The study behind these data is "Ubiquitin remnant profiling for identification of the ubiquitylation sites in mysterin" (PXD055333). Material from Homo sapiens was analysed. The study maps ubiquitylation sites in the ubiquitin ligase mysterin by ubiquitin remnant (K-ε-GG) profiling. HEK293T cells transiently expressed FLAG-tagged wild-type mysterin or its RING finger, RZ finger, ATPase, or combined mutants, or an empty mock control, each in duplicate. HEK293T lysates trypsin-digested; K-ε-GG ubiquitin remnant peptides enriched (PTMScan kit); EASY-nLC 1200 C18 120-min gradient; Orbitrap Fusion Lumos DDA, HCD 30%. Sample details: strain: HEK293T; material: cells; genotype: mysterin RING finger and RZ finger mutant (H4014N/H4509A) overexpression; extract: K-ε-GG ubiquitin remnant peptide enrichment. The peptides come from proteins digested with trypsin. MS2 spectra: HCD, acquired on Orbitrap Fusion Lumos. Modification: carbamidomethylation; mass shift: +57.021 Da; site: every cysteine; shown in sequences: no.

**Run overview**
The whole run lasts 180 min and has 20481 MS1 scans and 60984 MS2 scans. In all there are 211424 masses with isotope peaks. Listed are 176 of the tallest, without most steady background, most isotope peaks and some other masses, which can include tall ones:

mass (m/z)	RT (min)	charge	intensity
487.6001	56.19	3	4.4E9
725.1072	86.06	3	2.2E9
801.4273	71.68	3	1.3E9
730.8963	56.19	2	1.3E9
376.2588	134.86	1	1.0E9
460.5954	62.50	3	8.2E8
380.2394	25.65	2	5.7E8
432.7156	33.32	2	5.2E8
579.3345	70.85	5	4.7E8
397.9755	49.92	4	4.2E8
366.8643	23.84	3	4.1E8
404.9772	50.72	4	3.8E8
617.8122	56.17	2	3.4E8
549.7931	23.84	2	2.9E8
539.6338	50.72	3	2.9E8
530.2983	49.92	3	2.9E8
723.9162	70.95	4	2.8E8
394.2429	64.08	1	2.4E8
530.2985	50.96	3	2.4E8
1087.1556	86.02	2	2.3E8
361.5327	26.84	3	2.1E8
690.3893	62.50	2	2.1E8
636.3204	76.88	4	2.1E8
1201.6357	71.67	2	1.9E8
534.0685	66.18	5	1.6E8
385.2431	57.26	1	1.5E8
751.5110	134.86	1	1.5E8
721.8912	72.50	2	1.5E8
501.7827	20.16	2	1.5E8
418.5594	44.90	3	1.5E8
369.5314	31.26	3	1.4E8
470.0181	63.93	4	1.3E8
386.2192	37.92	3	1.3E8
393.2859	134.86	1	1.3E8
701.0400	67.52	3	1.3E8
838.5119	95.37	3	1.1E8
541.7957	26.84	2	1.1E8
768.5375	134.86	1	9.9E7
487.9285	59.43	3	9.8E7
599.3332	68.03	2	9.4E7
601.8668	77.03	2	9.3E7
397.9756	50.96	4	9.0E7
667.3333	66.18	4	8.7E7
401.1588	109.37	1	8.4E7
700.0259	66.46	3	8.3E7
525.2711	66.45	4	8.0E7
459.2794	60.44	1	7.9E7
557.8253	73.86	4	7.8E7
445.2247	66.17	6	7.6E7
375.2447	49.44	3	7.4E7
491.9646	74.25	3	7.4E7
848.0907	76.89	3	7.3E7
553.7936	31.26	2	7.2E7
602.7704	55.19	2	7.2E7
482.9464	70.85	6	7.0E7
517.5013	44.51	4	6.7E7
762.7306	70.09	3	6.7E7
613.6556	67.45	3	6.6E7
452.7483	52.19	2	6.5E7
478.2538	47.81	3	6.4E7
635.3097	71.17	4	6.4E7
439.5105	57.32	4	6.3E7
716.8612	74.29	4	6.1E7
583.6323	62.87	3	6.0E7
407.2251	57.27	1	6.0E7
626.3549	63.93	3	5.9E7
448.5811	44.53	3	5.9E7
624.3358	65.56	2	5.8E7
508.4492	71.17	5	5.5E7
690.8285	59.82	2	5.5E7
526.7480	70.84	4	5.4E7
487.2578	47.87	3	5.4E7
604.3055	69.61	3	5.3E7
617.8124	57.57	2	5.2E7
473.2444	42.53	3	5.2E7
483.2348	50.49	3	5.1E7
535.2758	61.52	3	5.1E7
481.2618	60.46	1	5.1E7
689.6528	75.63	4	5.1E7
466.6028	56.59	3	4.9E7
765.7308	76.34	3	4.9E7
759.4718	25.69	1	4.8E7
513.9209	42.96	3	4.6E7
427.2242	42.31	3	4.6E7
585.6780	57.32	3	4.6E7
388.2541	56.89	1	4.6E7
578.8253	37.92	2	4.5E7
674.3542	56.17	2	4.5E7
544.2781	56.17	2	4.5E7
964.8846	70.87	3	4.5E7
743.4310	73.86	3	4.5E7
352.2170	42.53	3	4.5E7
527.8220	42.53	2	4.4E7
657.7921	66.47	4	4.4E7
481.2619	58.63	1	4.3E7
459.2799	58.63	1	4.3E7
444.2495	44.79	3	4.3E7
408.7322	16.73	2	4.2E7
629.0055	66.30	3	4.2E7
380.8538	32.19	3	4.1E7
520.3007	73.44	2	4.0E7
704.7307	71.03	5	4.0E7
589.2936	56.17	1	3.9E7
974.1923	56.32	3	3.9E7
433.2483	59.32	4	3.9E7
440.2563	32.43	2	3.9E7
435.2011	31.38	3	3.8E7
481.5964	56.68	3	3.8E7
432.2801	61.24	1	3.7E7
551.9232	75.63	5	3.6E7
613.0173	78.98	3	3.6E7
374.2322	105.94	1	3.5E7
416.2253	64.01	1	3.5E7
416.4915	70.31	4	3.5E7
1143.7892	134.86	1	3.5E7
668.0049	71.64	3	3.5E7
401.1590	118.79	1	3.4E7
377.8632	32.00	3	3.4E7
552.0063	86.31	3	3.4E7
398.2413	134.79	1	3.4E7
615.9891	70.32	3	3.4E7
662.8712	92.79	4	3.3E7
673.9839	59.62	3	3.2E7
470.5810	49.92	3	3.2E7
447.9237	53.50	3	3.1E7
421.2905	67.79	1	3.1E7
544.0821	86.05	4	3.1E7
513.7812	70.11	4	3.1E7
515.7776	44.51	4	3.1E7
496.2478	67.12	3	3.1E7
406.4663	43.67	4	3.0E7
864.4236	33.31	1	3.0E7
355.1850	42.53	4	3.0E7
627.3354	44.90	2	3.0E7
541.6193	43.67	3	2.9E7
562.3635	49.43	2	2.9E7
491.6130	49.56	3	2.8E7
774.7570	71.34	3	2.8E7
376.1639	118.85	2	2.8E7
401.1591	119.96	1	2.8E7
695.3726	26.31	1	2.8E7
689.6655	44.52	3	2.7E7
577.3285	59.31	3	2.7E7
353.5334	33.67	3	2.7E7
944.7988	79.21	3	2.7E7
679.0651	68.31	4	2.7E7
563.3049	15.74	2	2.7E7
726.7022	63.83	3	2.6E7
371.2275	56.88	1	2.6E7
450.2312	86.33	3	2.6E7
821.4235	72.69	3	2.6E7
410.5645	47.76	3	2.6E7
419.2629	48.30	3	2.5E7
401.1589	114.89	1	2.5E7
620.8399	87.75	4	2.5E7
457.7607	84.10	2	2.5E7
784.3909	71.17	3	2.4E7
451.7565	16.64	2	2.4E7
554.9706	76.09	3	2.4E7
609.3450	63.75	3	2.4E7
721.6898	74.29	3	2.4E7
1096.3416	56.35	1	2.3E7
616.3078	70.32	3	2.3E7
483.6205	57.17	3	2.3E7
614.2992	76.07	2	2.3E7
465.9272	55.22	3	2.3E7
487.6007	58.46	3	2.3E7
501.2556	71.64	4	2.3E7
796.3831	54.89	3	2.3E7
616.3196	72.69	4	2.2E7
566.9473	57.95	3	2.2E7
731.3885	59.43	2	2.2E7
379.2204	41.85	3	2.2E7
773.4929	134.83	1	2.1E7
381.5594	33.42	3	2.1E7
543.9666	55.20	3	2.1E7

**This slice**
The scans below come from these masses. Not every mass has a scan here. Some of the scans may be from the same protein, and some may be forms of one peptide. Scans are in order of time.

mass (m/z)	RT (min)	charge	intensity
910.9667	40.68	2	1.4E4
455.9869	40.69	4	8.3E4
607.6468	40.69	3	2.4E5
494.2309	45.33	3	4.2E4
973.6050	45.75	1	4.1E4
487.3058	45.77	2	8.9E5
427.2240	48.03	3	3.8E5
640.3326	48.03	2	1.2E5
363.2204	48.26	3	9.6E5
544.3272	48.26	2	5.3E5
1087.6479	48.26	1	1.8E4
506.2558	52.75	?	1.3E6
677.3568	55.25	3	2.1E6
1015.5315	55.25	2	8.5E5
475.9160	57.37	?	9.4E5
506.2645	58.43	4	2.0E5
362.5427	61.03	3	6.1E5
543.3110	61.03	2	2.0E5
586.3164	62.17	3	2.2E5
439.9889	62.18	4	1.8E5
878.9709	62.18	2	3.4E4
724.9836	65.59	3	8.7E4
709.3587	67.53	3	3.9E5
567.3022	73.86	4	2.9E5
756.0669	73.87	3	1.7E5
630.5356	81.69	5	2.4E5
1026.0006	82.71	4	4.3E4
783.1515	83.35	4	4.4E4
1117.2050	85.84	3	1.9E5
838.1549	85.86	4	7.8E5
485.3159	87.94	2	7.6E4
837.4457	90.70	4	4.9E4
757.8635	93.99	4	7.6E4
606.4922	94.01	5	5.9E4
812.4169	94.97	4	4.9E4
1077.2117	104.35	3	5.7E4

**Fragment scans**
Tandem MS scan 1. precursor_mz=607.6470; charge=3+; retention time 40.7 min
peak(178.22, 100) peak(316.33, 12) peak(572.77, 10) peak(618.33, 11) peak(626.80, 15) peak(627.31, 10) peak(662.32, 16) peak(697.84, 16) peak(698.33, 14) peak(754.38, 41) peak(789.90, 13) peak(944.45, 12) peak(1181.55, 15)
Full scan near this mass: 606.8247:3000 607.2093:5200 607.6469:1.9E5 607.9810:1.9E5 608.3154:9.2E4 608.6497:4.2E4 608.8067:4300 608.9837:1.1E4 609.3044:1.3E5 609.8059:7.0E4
Top hit: K[GG]ALAAAGYDVEKNNSR
Confidence: highly likely, 90%
Alternatives: n/a
From: Histone H1.2 (H1-2, P16403) (or a close relative)
Marked peaks: y5 618.33, y11++ 626.80, y12++ 662.32, y13++ 697.84, y14++ 754.38, y15++ 789.90, y8-NH3 944.45, y10 1181.55

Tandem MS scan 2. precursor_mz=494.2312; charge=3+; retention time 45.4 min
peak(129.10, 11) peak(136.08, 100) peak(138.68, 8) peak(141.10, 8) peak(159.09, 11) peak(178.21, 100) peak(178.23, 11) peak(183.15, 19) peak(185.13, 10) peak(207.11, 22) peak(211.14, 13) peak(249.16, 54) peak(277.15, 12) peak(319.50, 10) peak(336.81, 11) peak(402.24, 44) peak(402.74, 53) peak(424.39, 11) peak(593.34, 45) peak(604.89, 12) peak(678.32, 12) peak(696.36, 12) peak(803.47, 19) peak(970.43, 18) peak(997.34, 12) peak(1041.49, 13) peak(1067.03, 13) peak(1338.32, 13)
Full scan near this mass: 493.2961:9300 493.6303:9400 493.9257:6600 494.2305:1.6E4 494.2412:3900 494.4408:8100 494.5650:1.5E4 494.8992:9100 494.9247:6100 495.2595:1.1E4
Top hit: YLYAYECEK[GG]K
Confidence: highly likely, 85%
Alternatives: something unlisted (less likely, 15%)
From: AT-rich interactive domain-containing protein 3B (ARID3B, Q8IVW6)
Marked peaks: y1-H2O 129.10, imm(Y) 136.08, a2 249.16, b2 277.15, y4 678.32, y6 970.43

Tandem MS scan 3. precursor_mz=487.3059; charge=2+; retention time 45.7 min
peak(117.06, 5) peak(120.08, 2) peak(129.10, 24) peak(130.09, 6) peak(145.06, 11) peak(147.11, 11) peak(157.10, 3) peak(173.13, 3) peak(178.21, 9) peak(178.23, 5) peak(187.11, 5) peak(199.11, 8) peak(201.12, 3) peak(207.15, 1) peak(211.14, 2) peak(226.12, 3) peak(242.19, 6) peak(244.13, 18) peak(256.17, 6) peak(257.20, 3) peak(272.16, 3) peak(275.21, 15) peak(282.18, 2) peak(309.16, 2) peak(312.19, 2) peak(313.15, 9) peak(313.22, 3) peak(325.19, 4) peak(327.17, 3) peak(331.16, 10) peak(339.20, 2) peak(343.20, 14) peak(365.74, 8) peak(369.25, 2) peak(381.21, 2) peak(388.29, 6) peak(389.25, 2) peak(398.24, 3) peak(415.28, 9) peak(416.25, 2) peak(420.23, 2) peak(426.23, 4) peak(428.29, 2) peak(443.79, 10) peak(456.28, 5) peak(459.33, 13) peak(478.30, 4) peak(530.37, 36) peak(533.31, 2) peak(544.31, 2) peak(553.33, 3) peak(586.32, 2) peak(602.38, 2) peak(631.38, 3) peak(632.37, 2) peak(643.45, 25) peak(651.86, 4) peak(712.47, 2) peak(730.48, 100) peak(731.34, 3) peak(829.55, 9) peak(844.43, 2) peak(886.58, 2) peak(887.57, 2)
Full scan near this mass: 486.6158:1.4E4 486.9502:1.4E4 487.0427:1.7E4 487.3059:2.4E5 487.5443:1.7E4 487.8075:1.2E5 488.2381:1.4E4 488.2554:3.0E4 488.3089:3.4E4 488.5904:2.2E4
Top hit: SGVSLAALKK
Confidence: almost certain, 99%
Alternatives: n/a
From: Histone H1.2 (H1-2, P16403) (or a close relative)
Marked peaks: a2 117.06, y1-H2O 129.10, y1-NH3 130.09, b2 145.06, y1 147.11, int GV 157.10, int SL-CO 173.13, int VS 187.11, int SL 201.12, b3-H2O 226.12, int LK 242.19, b3 244.13, int LAA 256.17, y2-H2O 257.20, int SLA 272.16, y2 275.21, b4-H2O 313.15, int ALK 313.22, b4 331.16, int SLAA 343.20, y7++ 365.74, y3 388.29, y8++ 415.28, b5-H2O 426.23, y9++ 443.79, y4 459.33, p-H2O++ 478.30, y5 530.37, b7 586.32, y6 643.45, y7-H2O 712.47, y7 730.48, y8 829.55, y9 886.58

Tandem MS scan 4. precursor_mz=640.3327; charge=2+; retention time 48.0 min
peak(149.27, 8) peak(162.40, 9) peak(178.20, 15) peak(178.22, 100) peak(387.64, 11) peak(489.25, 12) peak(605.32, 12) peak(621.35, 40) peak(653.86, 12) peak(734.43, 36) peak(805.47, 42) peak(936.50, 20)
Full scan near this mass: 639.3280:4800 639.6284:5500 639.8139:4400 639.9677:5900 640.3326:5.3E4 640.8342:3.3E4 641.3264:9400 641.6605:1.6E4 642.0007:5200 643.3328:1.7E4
Top hit: AASNMALGK[GG]FR
Confidence: highly likely, 90%
Alternatives: n/a
From: Serine/threonine-protein phosphatase 5 (PPP5C, P53041)
Marked peaks: y4 621.35, y5 734.43, y6 805.47, y7 936.50

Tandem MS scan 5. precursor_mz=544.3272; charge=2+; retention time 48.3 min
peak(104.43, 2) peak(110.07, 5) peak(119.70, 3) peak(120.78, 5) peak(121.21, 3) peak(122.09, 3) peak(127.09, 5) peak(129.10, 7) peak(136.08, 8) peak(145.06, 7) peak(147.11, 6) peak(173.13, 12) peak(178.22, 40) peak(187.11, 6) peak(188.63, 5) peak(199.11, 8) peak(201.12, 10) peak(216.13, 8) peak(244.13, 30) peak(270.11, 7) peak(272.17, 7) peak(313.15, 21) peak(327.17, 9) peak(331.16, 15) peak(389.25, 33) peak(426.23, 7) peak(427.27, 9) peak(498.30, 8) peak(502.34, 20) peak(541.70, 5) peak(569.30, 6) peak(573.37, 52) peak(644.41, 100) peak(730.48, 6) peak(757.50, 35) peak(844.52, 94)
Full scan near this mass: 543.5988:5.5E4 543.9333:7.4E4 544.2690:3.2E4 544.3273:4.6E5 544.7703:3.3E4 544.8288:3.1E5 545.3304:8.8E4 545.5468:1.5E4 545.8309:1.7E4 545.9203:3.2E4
Against scan 3, the neutral mass is about 114.04 Da heavier. Recurring here: that scan's b2, b3, b4 and y1. Shifted by that mass: that scan's y2 to 389.25, y3 to 502.34, y4 to 573.37, y5 to 644.41, y6 to 757.50.
Top hit: SGVSLAALK[GG]K
Confidence: highly likely, 95%
Alternatives: n/a
From: Histone H1.2 (H1-2, P16403) (or a close relative)
Marked peaks: y1-H2O 129.10, b2 145.06, y1 147.11, int SL-CO 173.13, int VS 187.11, int SL 201.12, a3 216.13, b3 244.13, b4-H2O 313.15, b4 331.16, y2 389.25, b5-H2O 426.23, int ALK[GG] 427.27, int AALK[GG] 498.30, y3 502.34, y4 573.37, y5 644.41, y6 757.50, y7 844.52

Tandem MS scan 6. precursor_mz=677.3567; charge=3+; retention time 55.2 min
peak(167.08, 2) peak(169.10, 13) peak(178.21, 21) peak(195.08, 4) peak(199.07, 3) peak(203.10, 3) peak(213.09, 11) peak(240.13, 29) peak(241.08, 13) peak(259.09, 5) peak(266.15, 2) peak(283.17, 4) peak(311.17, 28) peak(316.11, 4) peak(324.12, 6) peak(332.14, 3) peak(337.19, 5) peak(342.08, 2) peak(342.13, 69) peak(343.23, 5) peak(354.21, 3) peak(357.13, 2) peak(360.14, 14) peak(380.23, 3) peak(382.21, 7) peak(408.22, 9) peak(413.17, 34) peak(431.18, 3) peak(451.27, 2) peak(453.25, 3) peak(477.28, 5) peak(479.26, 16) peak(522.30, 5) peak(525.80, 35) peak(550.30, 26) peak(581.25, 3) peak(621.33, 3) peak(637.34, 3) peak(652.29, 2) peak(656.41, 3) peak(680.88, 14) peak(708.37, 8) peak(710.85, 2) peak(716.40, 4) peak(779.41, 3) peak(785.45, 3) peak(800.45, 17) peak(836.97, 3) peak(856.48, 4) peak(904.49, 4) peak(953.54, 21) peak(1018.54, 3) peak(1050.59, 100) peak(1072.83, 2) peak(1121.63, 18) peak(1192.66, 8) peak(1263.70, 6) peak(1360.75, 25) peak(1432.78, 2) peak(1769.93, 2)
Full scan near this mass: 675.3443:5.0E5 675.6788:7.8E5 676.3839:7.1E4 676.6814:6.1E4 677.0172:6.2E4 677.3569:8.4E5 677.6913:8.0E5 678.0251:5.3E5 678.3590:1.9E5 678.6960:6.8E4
Top hit: [Acetyl]-SETAPAAPAAAPPAEK[GG]APVK
Confidence: almost certain, 98%
Alternatives: n/a
From: Histone H1.2 (H1-2, P16403)
Marked peaks: int AP 169.10, int APA 240.13, b2-H2O 241.08, b2 259.09, int APP 266.15, int APAA 311.17, a3 332.14, int PAAP 337.19, b3-H2O 342.13, y3 343.23, b3 360.14, int PAAPA 408.22, b4-H2O 413.17, b4 431.18, y8++ 477.28, int PAAPAA 479.26, y9++ 525.80, b6-H2O 581.25, b7-H2O 652.29, y5 656.41, y13++ 680.88, int PPAEK[GG]A 708.37, y14++ 716.40, y6 785.45, y16++ 800.45, y7 856.48, y8 953.54, y9 1050.59, y10 1121.63, y11 1192.66, y12 1263.70, y13 1360.75

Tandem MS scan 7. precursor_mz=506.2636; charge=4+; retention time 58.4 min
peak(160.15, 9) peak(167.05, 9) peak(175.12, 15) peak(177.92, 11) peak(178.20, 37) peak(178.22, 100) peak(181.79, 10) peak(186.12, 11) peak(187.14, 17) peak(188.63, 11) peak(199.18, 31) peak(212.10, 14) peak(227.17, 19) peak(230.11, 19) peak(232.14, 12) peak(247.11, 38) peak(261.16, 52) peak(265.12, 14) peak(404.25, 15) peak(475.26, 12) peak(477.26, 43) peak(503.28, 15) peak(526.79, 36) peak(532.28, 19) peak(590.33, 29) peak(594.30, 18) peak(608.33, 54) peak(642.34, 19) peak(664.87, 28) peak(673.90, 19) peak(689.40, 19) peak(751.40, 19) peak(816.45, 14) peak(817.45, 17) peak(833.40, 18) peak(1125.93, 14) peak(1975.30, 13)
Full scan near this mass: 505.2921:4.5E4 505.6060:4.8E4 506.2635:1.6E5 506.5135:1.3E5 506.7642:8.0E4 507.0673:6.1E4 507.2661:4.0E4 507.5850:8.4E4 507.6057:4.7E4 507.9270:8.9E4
Top hit: EYTQATIYVHK[GG]VVDNK
Confidence: highly likely, 90%
Alternatives: n/a
From: Ubiquitin carboxyl-terminal hydrolase 48 (USP48, Q86UV5)
Marked peaks: y2 261.16, a2 265.12, y4 475.26, y7++ 477.26, y8++ 526.79, y9++ 608.33, int YVHK[GG] 642.34, y10++ 664.87, y6 816.45

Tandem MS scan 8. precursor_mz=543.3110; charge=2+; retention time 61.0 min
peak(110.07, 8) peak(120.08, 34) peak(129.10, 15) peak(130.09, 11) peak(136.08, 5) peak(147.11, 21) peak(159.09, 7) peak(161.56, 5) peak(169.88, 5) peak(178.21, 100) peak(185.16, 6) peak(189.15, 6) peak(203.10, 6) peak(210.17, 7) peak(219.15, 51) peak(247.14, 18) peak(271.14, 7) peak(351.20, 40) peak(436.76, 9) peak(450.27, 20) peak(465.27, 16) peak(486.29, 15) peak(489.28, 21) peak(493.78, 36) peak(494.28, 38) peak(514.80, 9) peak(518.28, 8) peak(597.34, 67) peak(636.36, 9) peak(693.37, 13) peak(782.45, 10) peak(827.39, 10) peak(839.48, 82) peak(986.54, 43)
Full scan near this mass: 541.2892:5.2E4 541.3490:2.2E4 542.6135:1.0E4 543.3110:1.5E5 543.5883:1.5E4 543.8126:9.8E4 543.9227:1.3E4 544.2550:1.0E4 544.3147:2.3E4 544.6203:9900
Top hit: VFK[GG]FVGFK
Confidence: almost certain, 99%
Alternatives: n/a
From: A-kinase anchor protein 12 (AKAP12, Q02952)
Marked peaks: imm(F) 120.08, y1-H2O 129.10, y1-NH3 130.09, y1 147.11, a2 219.15, b2 247.14, y3 351.20, y4 450.27, b3 489.28, y7++ 493.78, y7++ 13C 494.28, y5 597.34, b4 636.36, y6 839.48, y7 986.54

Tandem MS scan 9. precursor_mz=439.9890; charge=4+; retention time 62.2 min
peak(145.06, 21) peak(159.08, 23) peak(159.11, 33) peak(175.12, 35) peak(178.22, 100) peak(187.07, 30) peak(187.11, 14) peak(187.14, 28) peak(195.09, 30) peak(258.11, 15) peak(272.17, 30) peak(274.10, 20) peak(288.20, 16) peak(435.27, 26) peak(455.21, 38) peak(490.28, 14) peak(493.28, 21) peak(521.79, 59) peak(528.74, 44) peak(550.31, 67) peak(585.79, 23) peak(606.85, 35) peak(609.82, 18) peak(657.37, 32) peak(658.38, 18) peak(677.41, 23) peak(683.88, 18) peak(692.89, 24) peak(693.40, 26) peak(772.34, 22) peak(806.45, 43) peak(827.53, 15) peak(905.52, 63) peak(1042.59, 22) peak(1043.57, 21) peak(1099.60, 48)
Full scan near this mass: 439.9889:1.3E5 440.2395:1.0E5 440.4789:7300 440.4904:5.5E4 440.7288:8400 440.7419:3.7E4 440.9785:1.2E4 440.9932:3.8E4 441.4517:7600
Top hit: VSGEATIGHVEK[GG]FLR
Confidence: almost certain, 99%
Alternatives: n/a
From: Polycomb group RING finger protein 6 (PCGF6, Q9BYE7)
Marked peaks: int SG 145.06, int GE-CO 159.08, a2 159.11, y1 175.12, int GE 187.07, b2 187.11, int GH 195.09, int GEA 258.11, int SGE 274.10, y2 288.20, y3 435.27, y7++ 521.79, y8++ 550.31, y9++ 606.85, y10++ 657.37, y4 677.41, y11-H2O++ 683.88, y11++ 692.89, y11++ 13C 693.40, y5 806.45, y6 905.52, y7 1042.59, y8 1099.60

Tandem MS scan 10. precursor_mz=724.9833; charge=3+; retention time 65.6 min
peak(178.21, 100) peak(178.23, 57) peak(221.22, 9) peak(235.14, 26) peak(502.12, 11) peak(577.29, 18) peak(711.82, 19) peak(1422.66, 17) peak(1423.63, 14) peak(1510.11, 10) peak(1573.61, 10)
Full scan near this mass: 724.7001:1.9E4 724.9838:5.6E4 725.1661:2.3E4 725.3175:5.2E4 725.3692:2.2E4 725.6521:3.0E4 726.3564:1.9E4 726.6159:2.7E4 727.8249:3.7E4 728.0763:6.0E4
Top hit: YVNMQDPEMDMK[GG]SVTDR
Confidence: about even, 60%
Alternatives: something unlisted (about even, 40%)
From: NADH dehydrogenase [ubiquinone] iron-sulfur protein 8, mitochondrial (NDUFS8, O00217), if the peptide is right
Marked peaks: a2 235.14, y5 577.29, y11++ 711.82, y11 1422.66

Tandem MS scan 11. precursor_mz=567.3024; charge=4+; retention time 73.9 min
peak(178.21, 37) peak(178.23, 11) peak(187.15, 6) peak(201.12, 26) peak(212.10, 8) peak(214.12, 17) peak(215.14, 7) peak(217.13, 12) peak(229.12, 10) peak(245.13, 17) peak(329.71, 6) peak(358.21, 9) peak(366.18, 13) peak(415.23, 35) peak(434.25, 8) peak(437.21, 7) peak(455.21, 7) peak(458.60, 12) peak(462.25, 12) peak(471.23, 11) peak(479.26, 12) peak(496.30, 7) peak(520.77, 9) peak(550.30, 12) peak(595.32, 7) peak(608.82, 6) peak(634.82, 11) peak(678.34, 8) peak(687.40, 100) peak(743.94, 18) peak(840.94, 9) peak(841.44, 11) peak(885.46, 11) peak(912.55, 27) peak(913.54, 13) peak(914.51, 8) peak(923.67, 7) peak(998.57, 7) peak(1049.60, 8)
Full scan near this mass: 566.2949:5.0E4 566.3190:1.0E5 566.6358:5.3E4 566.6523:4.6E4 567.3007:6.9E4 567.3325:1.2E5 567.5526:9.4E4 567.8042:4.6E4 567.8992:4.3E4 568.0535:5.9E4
Top hit: VEPFLPGHYEVLDLK[GG]PNGK
Confidence: highly likely, 90%
Alternatives: n/a
From: Asparagine synthetase [glutamine-hydrolyzing] (ASNS, P08243)
Marked peaks: a2 201.12, b2 229.12, int PFL 358.21, y4 415.23, int PGHY 455.21, b9++ 520.77, b11++ 634.82, y14++ 840.94, y8 998.57

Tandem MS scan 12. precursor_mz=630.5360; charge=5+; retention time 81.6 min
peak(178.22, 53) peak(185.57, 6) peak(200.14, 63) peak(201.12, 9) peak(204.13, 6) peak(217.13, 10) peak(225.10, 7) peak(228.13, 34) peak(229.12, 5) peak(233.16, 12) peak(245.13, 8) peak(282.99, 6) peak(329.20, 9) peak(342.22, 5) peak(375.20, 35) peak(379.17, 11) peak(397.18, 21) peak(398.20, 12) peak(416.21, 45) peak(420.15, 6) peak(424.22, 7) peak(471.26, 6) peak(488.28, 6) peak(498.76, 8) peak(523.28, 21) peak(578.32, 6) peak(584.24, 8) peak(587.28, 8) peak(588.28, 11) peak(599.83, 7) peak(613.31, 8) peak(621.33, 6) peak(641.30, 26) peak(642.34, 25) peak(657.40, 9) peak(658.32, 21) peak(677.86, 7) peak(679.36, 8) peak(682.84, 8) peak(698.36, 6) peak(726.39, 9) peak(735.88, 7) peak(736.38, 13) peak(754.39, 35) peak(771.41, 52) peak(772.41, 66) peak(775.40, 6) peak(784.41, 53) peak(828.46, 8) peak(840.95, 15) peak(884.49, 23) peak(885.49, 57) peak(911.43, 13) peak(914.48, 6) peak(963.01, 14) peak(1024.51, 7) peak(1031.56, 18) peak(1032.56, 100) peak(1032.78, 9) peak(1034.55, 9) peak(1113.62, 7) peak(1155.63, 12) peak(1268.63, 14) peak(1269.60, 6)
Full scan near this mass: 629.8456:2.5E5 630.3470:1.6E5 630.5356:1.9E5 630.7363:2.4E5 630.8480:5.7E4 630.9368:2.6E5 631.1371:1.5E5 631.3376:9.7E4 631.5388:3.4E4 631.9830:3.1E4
Top hit: HSATPFLKVEPFLPGHYEVLDLK[GG]PN[Deamidated]GK
Confidence: more likely than not, 80%
Alternatives: something unlisted (less likely, 20%)
From: Asparagine synthetase [glutamine-hydrolyzing] (ASNS, P08243), if the peptide is right
Marked peaks: y2 204.13, b2 225.10, b4-H2O 379.17, b4 397.18, y4-H2O 398.20, y4 416.21, a6 613.31, b6 641.30, b12++ 677.86, a7 726.39, b7-H2O 736.38, b7 754.39

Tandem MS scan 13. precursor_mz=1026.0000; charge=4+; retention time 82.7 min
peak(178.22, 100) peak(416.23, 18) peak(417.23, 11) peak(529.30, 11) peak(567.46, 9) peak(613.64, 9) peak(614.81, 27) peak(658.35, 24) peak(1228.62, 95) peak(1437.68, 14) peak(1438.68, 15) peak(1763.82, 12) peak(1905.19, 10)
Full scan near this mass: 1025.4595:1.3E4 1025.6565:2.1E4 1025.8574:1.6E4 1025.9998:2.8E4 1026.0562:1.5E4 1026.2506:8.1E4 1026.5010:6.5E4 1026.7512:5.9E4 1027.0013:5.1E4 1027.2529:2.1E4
Top hit: ACYLSINPQK[GG]DETLETEKAQYYLPDGSTIEIGPSR
Confidence: less likely, 30%
Alternatives: ACYLSINPQKDETLETEK[GG]AQYYLPDGSTIEIGPSR (less likely, 30%); something unlisted (about even, 40%)
The fragments leave the site open.
From: Alpha-centractin (ACTR1A, P61163), if the peptide is right
Marked peaks (best match): y5 529.30, y12++ 614.81, y6 658.35, y12 1228.62

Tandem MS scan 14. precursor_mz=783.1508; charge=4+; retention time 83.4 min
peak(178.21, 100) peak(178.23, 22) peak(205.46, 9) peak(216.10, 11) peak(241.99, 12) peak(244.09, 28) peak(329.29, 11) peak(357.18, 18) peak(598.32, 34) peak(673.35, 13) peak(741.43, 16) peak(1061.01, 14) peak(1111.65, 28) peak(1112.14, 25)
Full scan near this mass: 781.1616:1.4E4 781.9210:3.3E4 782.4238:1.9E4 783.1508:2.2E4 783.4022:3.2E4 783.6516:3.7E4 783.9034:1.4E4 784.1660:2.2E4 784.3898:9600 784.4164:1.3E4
Top hit: NEILQGK[GG]LSQLEEHLSQLQDNPPQEK
Confidence: about even, 60%
Alternatives: something unlisted (about even, 40%)
From: Nuclear mitotic apparatus protein 1 (NUMA1, Q14980), if the peptide is right
Marked peaks: a2 216.10, b2 244.09, b3 357.18, b5 598.32

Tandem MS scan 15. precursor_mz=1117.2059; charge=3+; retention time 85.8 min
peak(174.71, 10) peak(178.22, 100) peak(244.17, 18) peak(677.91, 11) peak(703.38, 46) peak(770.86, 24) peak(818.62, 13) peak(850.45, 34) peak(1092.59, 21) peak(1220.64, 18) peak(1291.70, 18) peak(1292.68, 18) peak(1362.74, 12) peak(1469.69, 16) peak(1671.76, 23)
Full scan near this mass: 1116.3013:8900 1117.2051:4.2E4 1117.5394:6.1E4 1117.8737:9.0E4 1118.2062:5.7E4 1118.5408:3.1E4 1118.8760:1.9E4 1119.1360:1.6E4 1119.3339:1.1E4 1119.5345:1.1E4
Top hit: ILQEYVEHQVDDAMMANAAQK[GG]FPFNTPK
Confidence: highly likely, 90%
Alternatives: n/a
From: Asparagine synthetase [glutamine-hydrolyzing] (ASNS, P08243)
Marked peaks: y2 244.17, y6 703.38, b13++ 770.86, y7 850.45, y8 1092.59, y9 1220.64, b12 1469.69, b14 1671.76

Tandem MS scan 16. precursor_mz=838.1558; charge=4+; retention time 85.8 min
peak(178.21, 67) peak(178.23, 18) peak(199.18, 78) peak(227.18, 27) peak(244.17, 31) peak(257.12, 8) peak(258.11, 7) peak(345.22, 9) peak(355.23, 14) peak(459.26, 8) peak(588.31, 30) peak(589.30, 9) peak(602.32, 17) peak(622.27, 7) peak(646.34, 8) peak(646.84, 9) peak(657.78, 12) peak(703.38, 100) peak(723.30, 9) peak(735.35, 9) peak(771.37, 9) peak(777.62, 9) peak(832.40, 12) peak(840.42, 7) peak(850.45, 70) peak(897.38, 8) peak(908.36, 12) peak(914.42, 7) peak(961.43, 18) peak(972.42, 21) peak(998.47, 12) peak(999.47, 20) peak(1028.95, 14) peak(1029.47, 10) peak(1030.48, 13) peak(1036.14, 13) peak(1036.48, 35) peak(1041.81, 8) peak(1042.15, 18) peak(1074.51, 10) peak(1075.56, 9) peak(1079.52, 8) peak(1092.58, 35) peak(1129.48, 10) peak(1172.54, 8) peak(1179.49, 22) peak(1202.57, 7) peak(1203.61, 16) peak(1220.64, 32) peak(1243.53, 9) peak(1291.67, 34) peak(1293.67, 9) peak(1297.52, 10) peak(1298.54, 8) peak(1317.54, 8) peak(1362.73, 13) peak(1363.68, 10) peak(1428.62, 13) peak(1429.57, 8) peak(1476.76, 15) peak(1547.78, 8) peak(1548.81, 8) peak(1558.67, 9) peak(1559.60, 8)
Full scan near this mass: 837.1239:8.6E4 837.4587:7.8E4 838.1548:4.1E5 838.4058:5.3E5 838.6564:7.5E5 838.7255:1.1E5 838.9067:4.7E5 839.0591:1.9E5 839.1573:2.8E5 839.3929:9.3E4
The same neutral mass as scan 15, at another charge and at about the same time. The peaks in common include scan 15's y2, y6, y7, y8 and y9.
Top hit: ILQEYVEHQVDDAMMANAAQK[GG]FPFNTPK
Confidence: almost certain, 99%
Alternatives: n/a
From: Asparagine synthetase [glutamine-hydrolyzing] (ASNS, P08243)
Marked peaks: a2 199.18, b2 227.18, y2 244.17, int ANA 257.12, int QE 258.11, y3 345.22, b3 355.23, y4 459.26, y5-H2O 588.31, y5-NH3 589.30, y9-NH3++ 602.32, y10++ 646.34, y10++ 13C 646.84, y6 703.38, b12++ 735.35, y7 850.45, y17++ 998.47, b26+++ 1036.14, b26+++ 13C 1036.48, y26+++ 1041.81, y26+++ 13C 1042.15, y8-NH3 1075.56, y27+++ 1079.52, y8 1092.58, y9-NH3 1203.61, y9 1220.64, y10 1291.67, y11 1362.73, y12 1476.76, y13 1547.78

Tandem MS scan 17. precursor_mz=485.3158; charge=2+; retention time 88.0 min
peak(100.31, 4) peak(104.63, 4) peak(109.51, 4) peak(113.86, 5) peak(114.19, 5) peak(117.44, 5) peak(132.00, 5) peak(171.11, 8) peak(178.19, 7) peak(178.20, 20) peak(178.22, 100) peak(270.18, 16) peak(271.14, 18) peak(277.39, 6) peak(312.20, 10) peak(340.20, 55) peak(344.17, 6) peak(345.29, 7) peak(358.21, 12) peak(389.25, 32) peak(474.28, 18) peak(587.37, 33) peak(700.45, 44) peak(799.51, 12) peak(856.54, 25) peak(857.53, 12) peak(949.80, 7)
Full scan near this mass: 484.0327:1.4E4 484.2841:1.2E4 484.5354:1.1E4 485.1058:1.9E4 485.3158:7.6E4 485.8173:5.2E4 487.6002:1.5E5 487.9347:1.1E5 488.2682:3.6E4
Top hit: LGVLLLWR
Confidence: almost certain, 99%
Alternatives: n/a
From: Intraflagellar transport protein 140 homolog (IFT140, Q96RY7)
Marked peaks: b2 171.11, b3 270.18, y2-NH3 344.17, y3 474.28, y4 587.37, y5 700.45, y6 799.51, y7 856.54

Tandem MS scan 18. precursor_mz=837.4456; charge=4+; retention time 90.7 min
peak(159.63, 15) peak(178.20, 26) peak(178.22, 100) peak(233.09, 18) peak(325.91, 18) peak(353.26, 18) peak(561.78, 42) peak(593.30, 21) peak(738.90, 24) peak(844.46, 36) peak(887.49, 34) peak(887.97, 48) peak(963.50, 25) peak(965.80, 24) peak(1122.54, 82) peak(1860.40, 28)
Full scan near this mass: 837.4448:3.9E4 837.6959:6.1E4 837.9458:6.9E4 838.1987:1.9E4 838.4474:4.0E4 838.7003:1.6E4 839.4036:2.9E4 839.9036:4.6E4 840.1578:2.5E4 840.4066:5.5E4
Top hit: LSQMAVQGLQQFK[GG]SPLLQLPHIEEDNLR
Confidence: about even, 60%
Alternatives: something unlisted (about even, 40%)
From: Translocation protein SEC63 homolog (SEC63, Q9UGP8), if the peptide is right
Marked peaks: y9++ 561.78, y12++ 738.90, y15++ 887.49, y9 1122.54

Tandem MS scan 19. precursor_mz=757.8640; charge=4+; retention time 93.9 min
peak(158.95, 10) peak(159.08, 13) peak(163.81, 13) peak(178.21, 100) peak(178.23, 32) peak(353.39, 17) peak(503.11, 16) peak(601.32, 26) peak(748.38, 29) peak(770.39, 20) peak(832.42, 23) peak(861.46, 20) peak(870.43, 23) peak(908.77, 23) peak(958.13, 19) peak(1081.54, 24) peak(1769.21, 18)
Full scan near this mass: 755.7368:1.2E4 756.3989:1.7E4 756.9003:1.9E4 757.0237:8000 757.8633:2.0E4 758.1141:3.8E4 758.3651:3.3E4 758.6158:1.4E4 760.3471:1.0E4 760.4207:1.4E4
Top hit: SAFNDWFSGHLNFQIEHHLFPTMPR
Confidence: about even, 60%
Alternatives: something unlisted (about even, 40%)
From: Acyl-CoA (8-3)-desaturase (FADS1, O60427), if the peptide is right
Marked peaks: b2 159.08, y5 601.32, y6 748.38, y7 861.46, y21+++ 870.43

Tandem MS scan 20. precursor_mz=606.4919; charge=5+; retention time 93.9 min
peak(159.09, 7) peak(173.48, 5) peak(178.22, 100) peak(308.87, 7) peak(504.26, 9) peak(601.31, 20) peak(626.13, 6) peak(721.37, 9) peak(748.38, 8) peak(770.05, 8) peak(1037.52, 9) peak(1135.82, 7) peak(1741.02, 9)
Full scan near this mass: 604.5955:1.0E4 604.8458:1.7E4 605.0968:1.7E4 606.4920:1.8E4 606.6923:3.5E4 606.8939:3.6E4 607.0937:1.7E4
Top hit: SAFNDWFSGHLNFQIEHHLFPTMPR
Confidence: about even, 60%
Alternatives: something unlisted (about even, 40%)
From: Acyl-CoA (8-3)-desaturase (FADS1, O60427), if the peptide is right
Marked peaks: imm(W) 159.09, y4 504.26, y5 601.31, y6 748.38, y19+++ 770.05, y17++ 1037.52

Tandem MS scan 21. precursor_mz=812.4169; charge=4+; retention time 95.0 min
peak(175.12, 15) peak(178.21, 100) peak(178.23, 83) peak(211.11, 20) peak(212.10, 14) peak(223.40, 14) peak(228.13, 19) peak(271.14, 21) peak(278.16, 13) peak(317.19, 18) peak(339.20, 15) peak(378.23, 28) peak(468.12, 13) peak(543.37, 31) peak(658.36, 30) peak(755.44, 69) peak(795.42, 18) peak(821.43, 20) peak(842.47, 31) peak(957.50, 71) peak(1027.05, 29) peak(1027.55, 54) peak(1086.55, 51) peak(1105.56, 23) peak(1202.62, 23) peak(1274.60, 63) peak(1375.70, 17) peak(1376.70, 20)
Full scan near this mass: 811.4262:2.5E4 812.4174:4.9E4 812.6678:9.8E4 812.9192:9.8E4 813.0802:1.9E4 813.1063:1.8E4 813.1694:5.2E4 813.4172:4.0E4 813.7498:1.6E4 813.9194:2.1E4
Top hit: QLK[GG]EAQVQYPLQTFAIGMEDSPDLLAAR
Confidence: highly likely, 90%
Alternatives: n/a
From: Asparagine synthetase [glutamine-hydrolyzing] (ASNS, P08243)
Marked peaks: y1 175.12, int QV 228.13, y3 317.19, int PLQ 339.20, y7++ 378.23, y5 543.37, y7 755.44, b13++ 821.43, y8 842.47, y9 957.50, y10 1086.55, b9 1202.62, y12 1274.60

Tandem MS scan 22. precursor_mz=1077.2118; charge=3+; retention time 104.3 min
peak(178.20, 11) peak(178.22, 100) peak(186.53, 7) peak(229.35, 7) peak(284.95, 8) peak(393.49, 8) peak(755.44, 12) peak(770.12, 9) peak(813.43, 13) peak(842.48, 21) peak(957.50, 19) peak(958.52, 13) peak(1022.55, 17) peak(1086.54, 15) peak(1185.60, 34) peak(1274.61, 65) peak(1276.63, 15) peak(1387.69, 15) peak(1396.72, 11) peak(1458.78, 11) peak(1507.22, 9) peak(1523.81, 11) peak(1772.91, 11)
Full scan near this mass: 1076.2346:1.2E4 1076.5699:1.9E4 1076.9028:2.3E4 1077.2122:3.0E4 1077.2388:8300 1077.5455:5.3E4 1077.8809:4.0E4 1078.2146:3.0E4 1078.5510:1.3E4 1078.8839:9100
Against scan 21, the neutral mass is about 17.02 Da lighter. The peaks in common include scan 21's y7, y8, y9, y10 and y12. Shifted by that mass: scan 21's b9 to 1185.60.
Top hit: [Gln->pyro-Glu]-QLK[GG]EAQVQYPLQTFAIGMEDSPDLLAAR
Confidence: highly likely, 90%
Alternatives: n/a
From: Asparagine synthetase [glutamine-hydrolyzing] (ASNS, P08243)
Marked peaks: y7 755.44, y8 842.48, y9 957.50, y10 1086.54, b9 1185.60, y12 1274.61, y13 1387.69, b12 1523.81

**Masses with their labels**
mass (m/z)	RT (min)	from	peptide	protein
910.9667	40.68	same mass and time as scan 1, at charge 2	K[GG]ALAAAGYDVEKNNSR	H1-2 (or a close relative)
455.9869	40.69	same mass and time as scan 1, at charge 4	K[GG]ALAAAGYDVEKNNSR	H1-2 (or a close relative)
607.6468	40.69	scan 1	K[GG]ALAAAGYDVEKNNSR	H1-2 (or a close relative)
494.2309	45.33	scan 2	YLYAYECEK[GG]K	ARID3B
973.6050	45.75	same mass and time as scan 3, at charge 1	SGVSLAALKK	H1-2 (or a close relative)
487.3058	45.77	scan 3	SGVSLAALKK	H1-2 (or a close relative)
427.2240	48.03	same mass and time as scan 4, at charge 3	AASNMALGK[GG]FR	PPP5C
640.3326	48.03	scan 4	AASNMALGK[GG]FR	PPP5C
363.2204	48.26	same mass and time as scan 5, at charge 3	SGVSLAALK[GG]K	H1-2 (or a close relative)
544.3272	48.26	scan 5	SGVSLAALK[GG]K	H1-2 (or a close relative)
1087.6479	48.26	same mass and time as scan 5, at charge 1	SGVSLAALK[GG]K	H1-2 (or a close relative)
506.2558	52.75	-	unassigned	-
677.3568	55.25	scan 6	[Acetyl]-SETAPAAPAAAPPAEK[GG]APVK	H1-2
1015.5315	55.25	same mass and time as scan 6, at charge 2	[Acetyl]-SETAPAAPAAAPPAEK[GG]APVK	H1-2
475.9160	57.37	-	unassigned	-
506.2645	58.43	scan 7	EYTQATIYVHK[GG]VVDNK	USP48
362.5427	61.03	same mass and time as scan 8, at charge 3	VFK[GG]FVGFK	AKAP12
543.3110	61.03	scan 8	VFK[GG]FVGFK	AKAP12
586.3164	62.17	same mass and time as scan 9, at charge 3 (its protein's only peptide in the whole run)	VSGEATIGHVEK[GG]FLR	PCGF6 (rests on one peptide)
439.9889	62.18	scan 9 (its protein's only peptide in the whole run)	VSGEATIGHVEK[GG]FLR	PCGF6 (rests on one peptide)
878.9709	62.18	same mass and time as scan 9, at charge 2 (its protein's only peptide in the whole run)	VSGEATIGHVEK[GG]FLR	PCGF6 (rests on one peptide)
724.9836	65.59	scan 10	YVNMQDPEMDMK[GG]SVTDR (uncertain)	NDUFS8, if the peptide is right
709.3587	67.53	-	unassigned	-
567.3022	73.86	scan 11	VEPFLPGHYEVLDLK[GG]PNGK	ASNS
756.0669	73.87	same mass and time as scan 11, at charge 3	VEPFLPGHYEVLDLK[GG]PNGK	ASNS
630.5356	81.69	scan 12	HSATPFLKVEPFLPGHYEVLDLK[GG]PN[Deamidated]GK (uncertain)	ASNS, if the peptide is right
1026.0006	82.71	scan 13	ACYLSINPQK[GG]DETLETEKAQYYLPDGSTIEIGPSR (only a guess)	ACTR1A, if the peptide is right
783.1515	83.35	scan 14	NEILQGK[GG]LSQLEEHLSQLQDNPPQEK (uncertain)	NUMA1, if the peptide is right
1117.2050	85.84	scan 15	ILQEYVEHQVDDAMMANAAQK[GG]FPFNTPK	ASNS
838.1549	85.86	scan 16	ILQEYVEHQVDDAMMANAAQK[GG]FPFNTPK	ASNS
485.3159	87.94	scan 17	LGVLLLWR	IFT140
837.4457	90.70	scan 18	LSQMAVQGLQQFK[GG]SPLLQLPHIEEDNLR (uncertain)	SEC63, if the peptide is right
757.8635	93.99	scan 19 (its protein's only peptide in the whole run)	SAFNDWFSGHLNFQIEHHLFPTMPR (uncertain)	FADS1, if the peptide is right (rests on one peptide)
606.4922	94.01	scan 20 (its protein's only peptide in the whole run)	SAFNDWFSGHLNFQIEHHLFPTMPR (uncertain)	FADS1, if the peptide is right (rests on one peptide)
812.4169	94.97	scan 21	QLK[GG]EAQVQYPLQTFAIGMEDSPDLLAAR	ASNS
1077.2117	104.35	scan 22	[Gln->pyro-Glu]-QLK[GG]EAQVQYPLQTFAIGMEDSPDLLAAR	ASNS

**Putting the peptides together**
- Scans 1, 3, 5 and 6: 3 peptides of Histone H1.2 (H1-2, P16403). These scans cover residues 2-21 and 55-79 of its 213 residues. 2 of the peptides could also come from a close relative.
- Scans 11, 15, 16, 21 and 22: 3 peptides of Asparagine synthetase [glutamine-hydrolyzing] (ASNS, P08243). These scans cover residues 177-195, 273-300 and 484-511 of its 561 residues. Scan 12 may belong here too.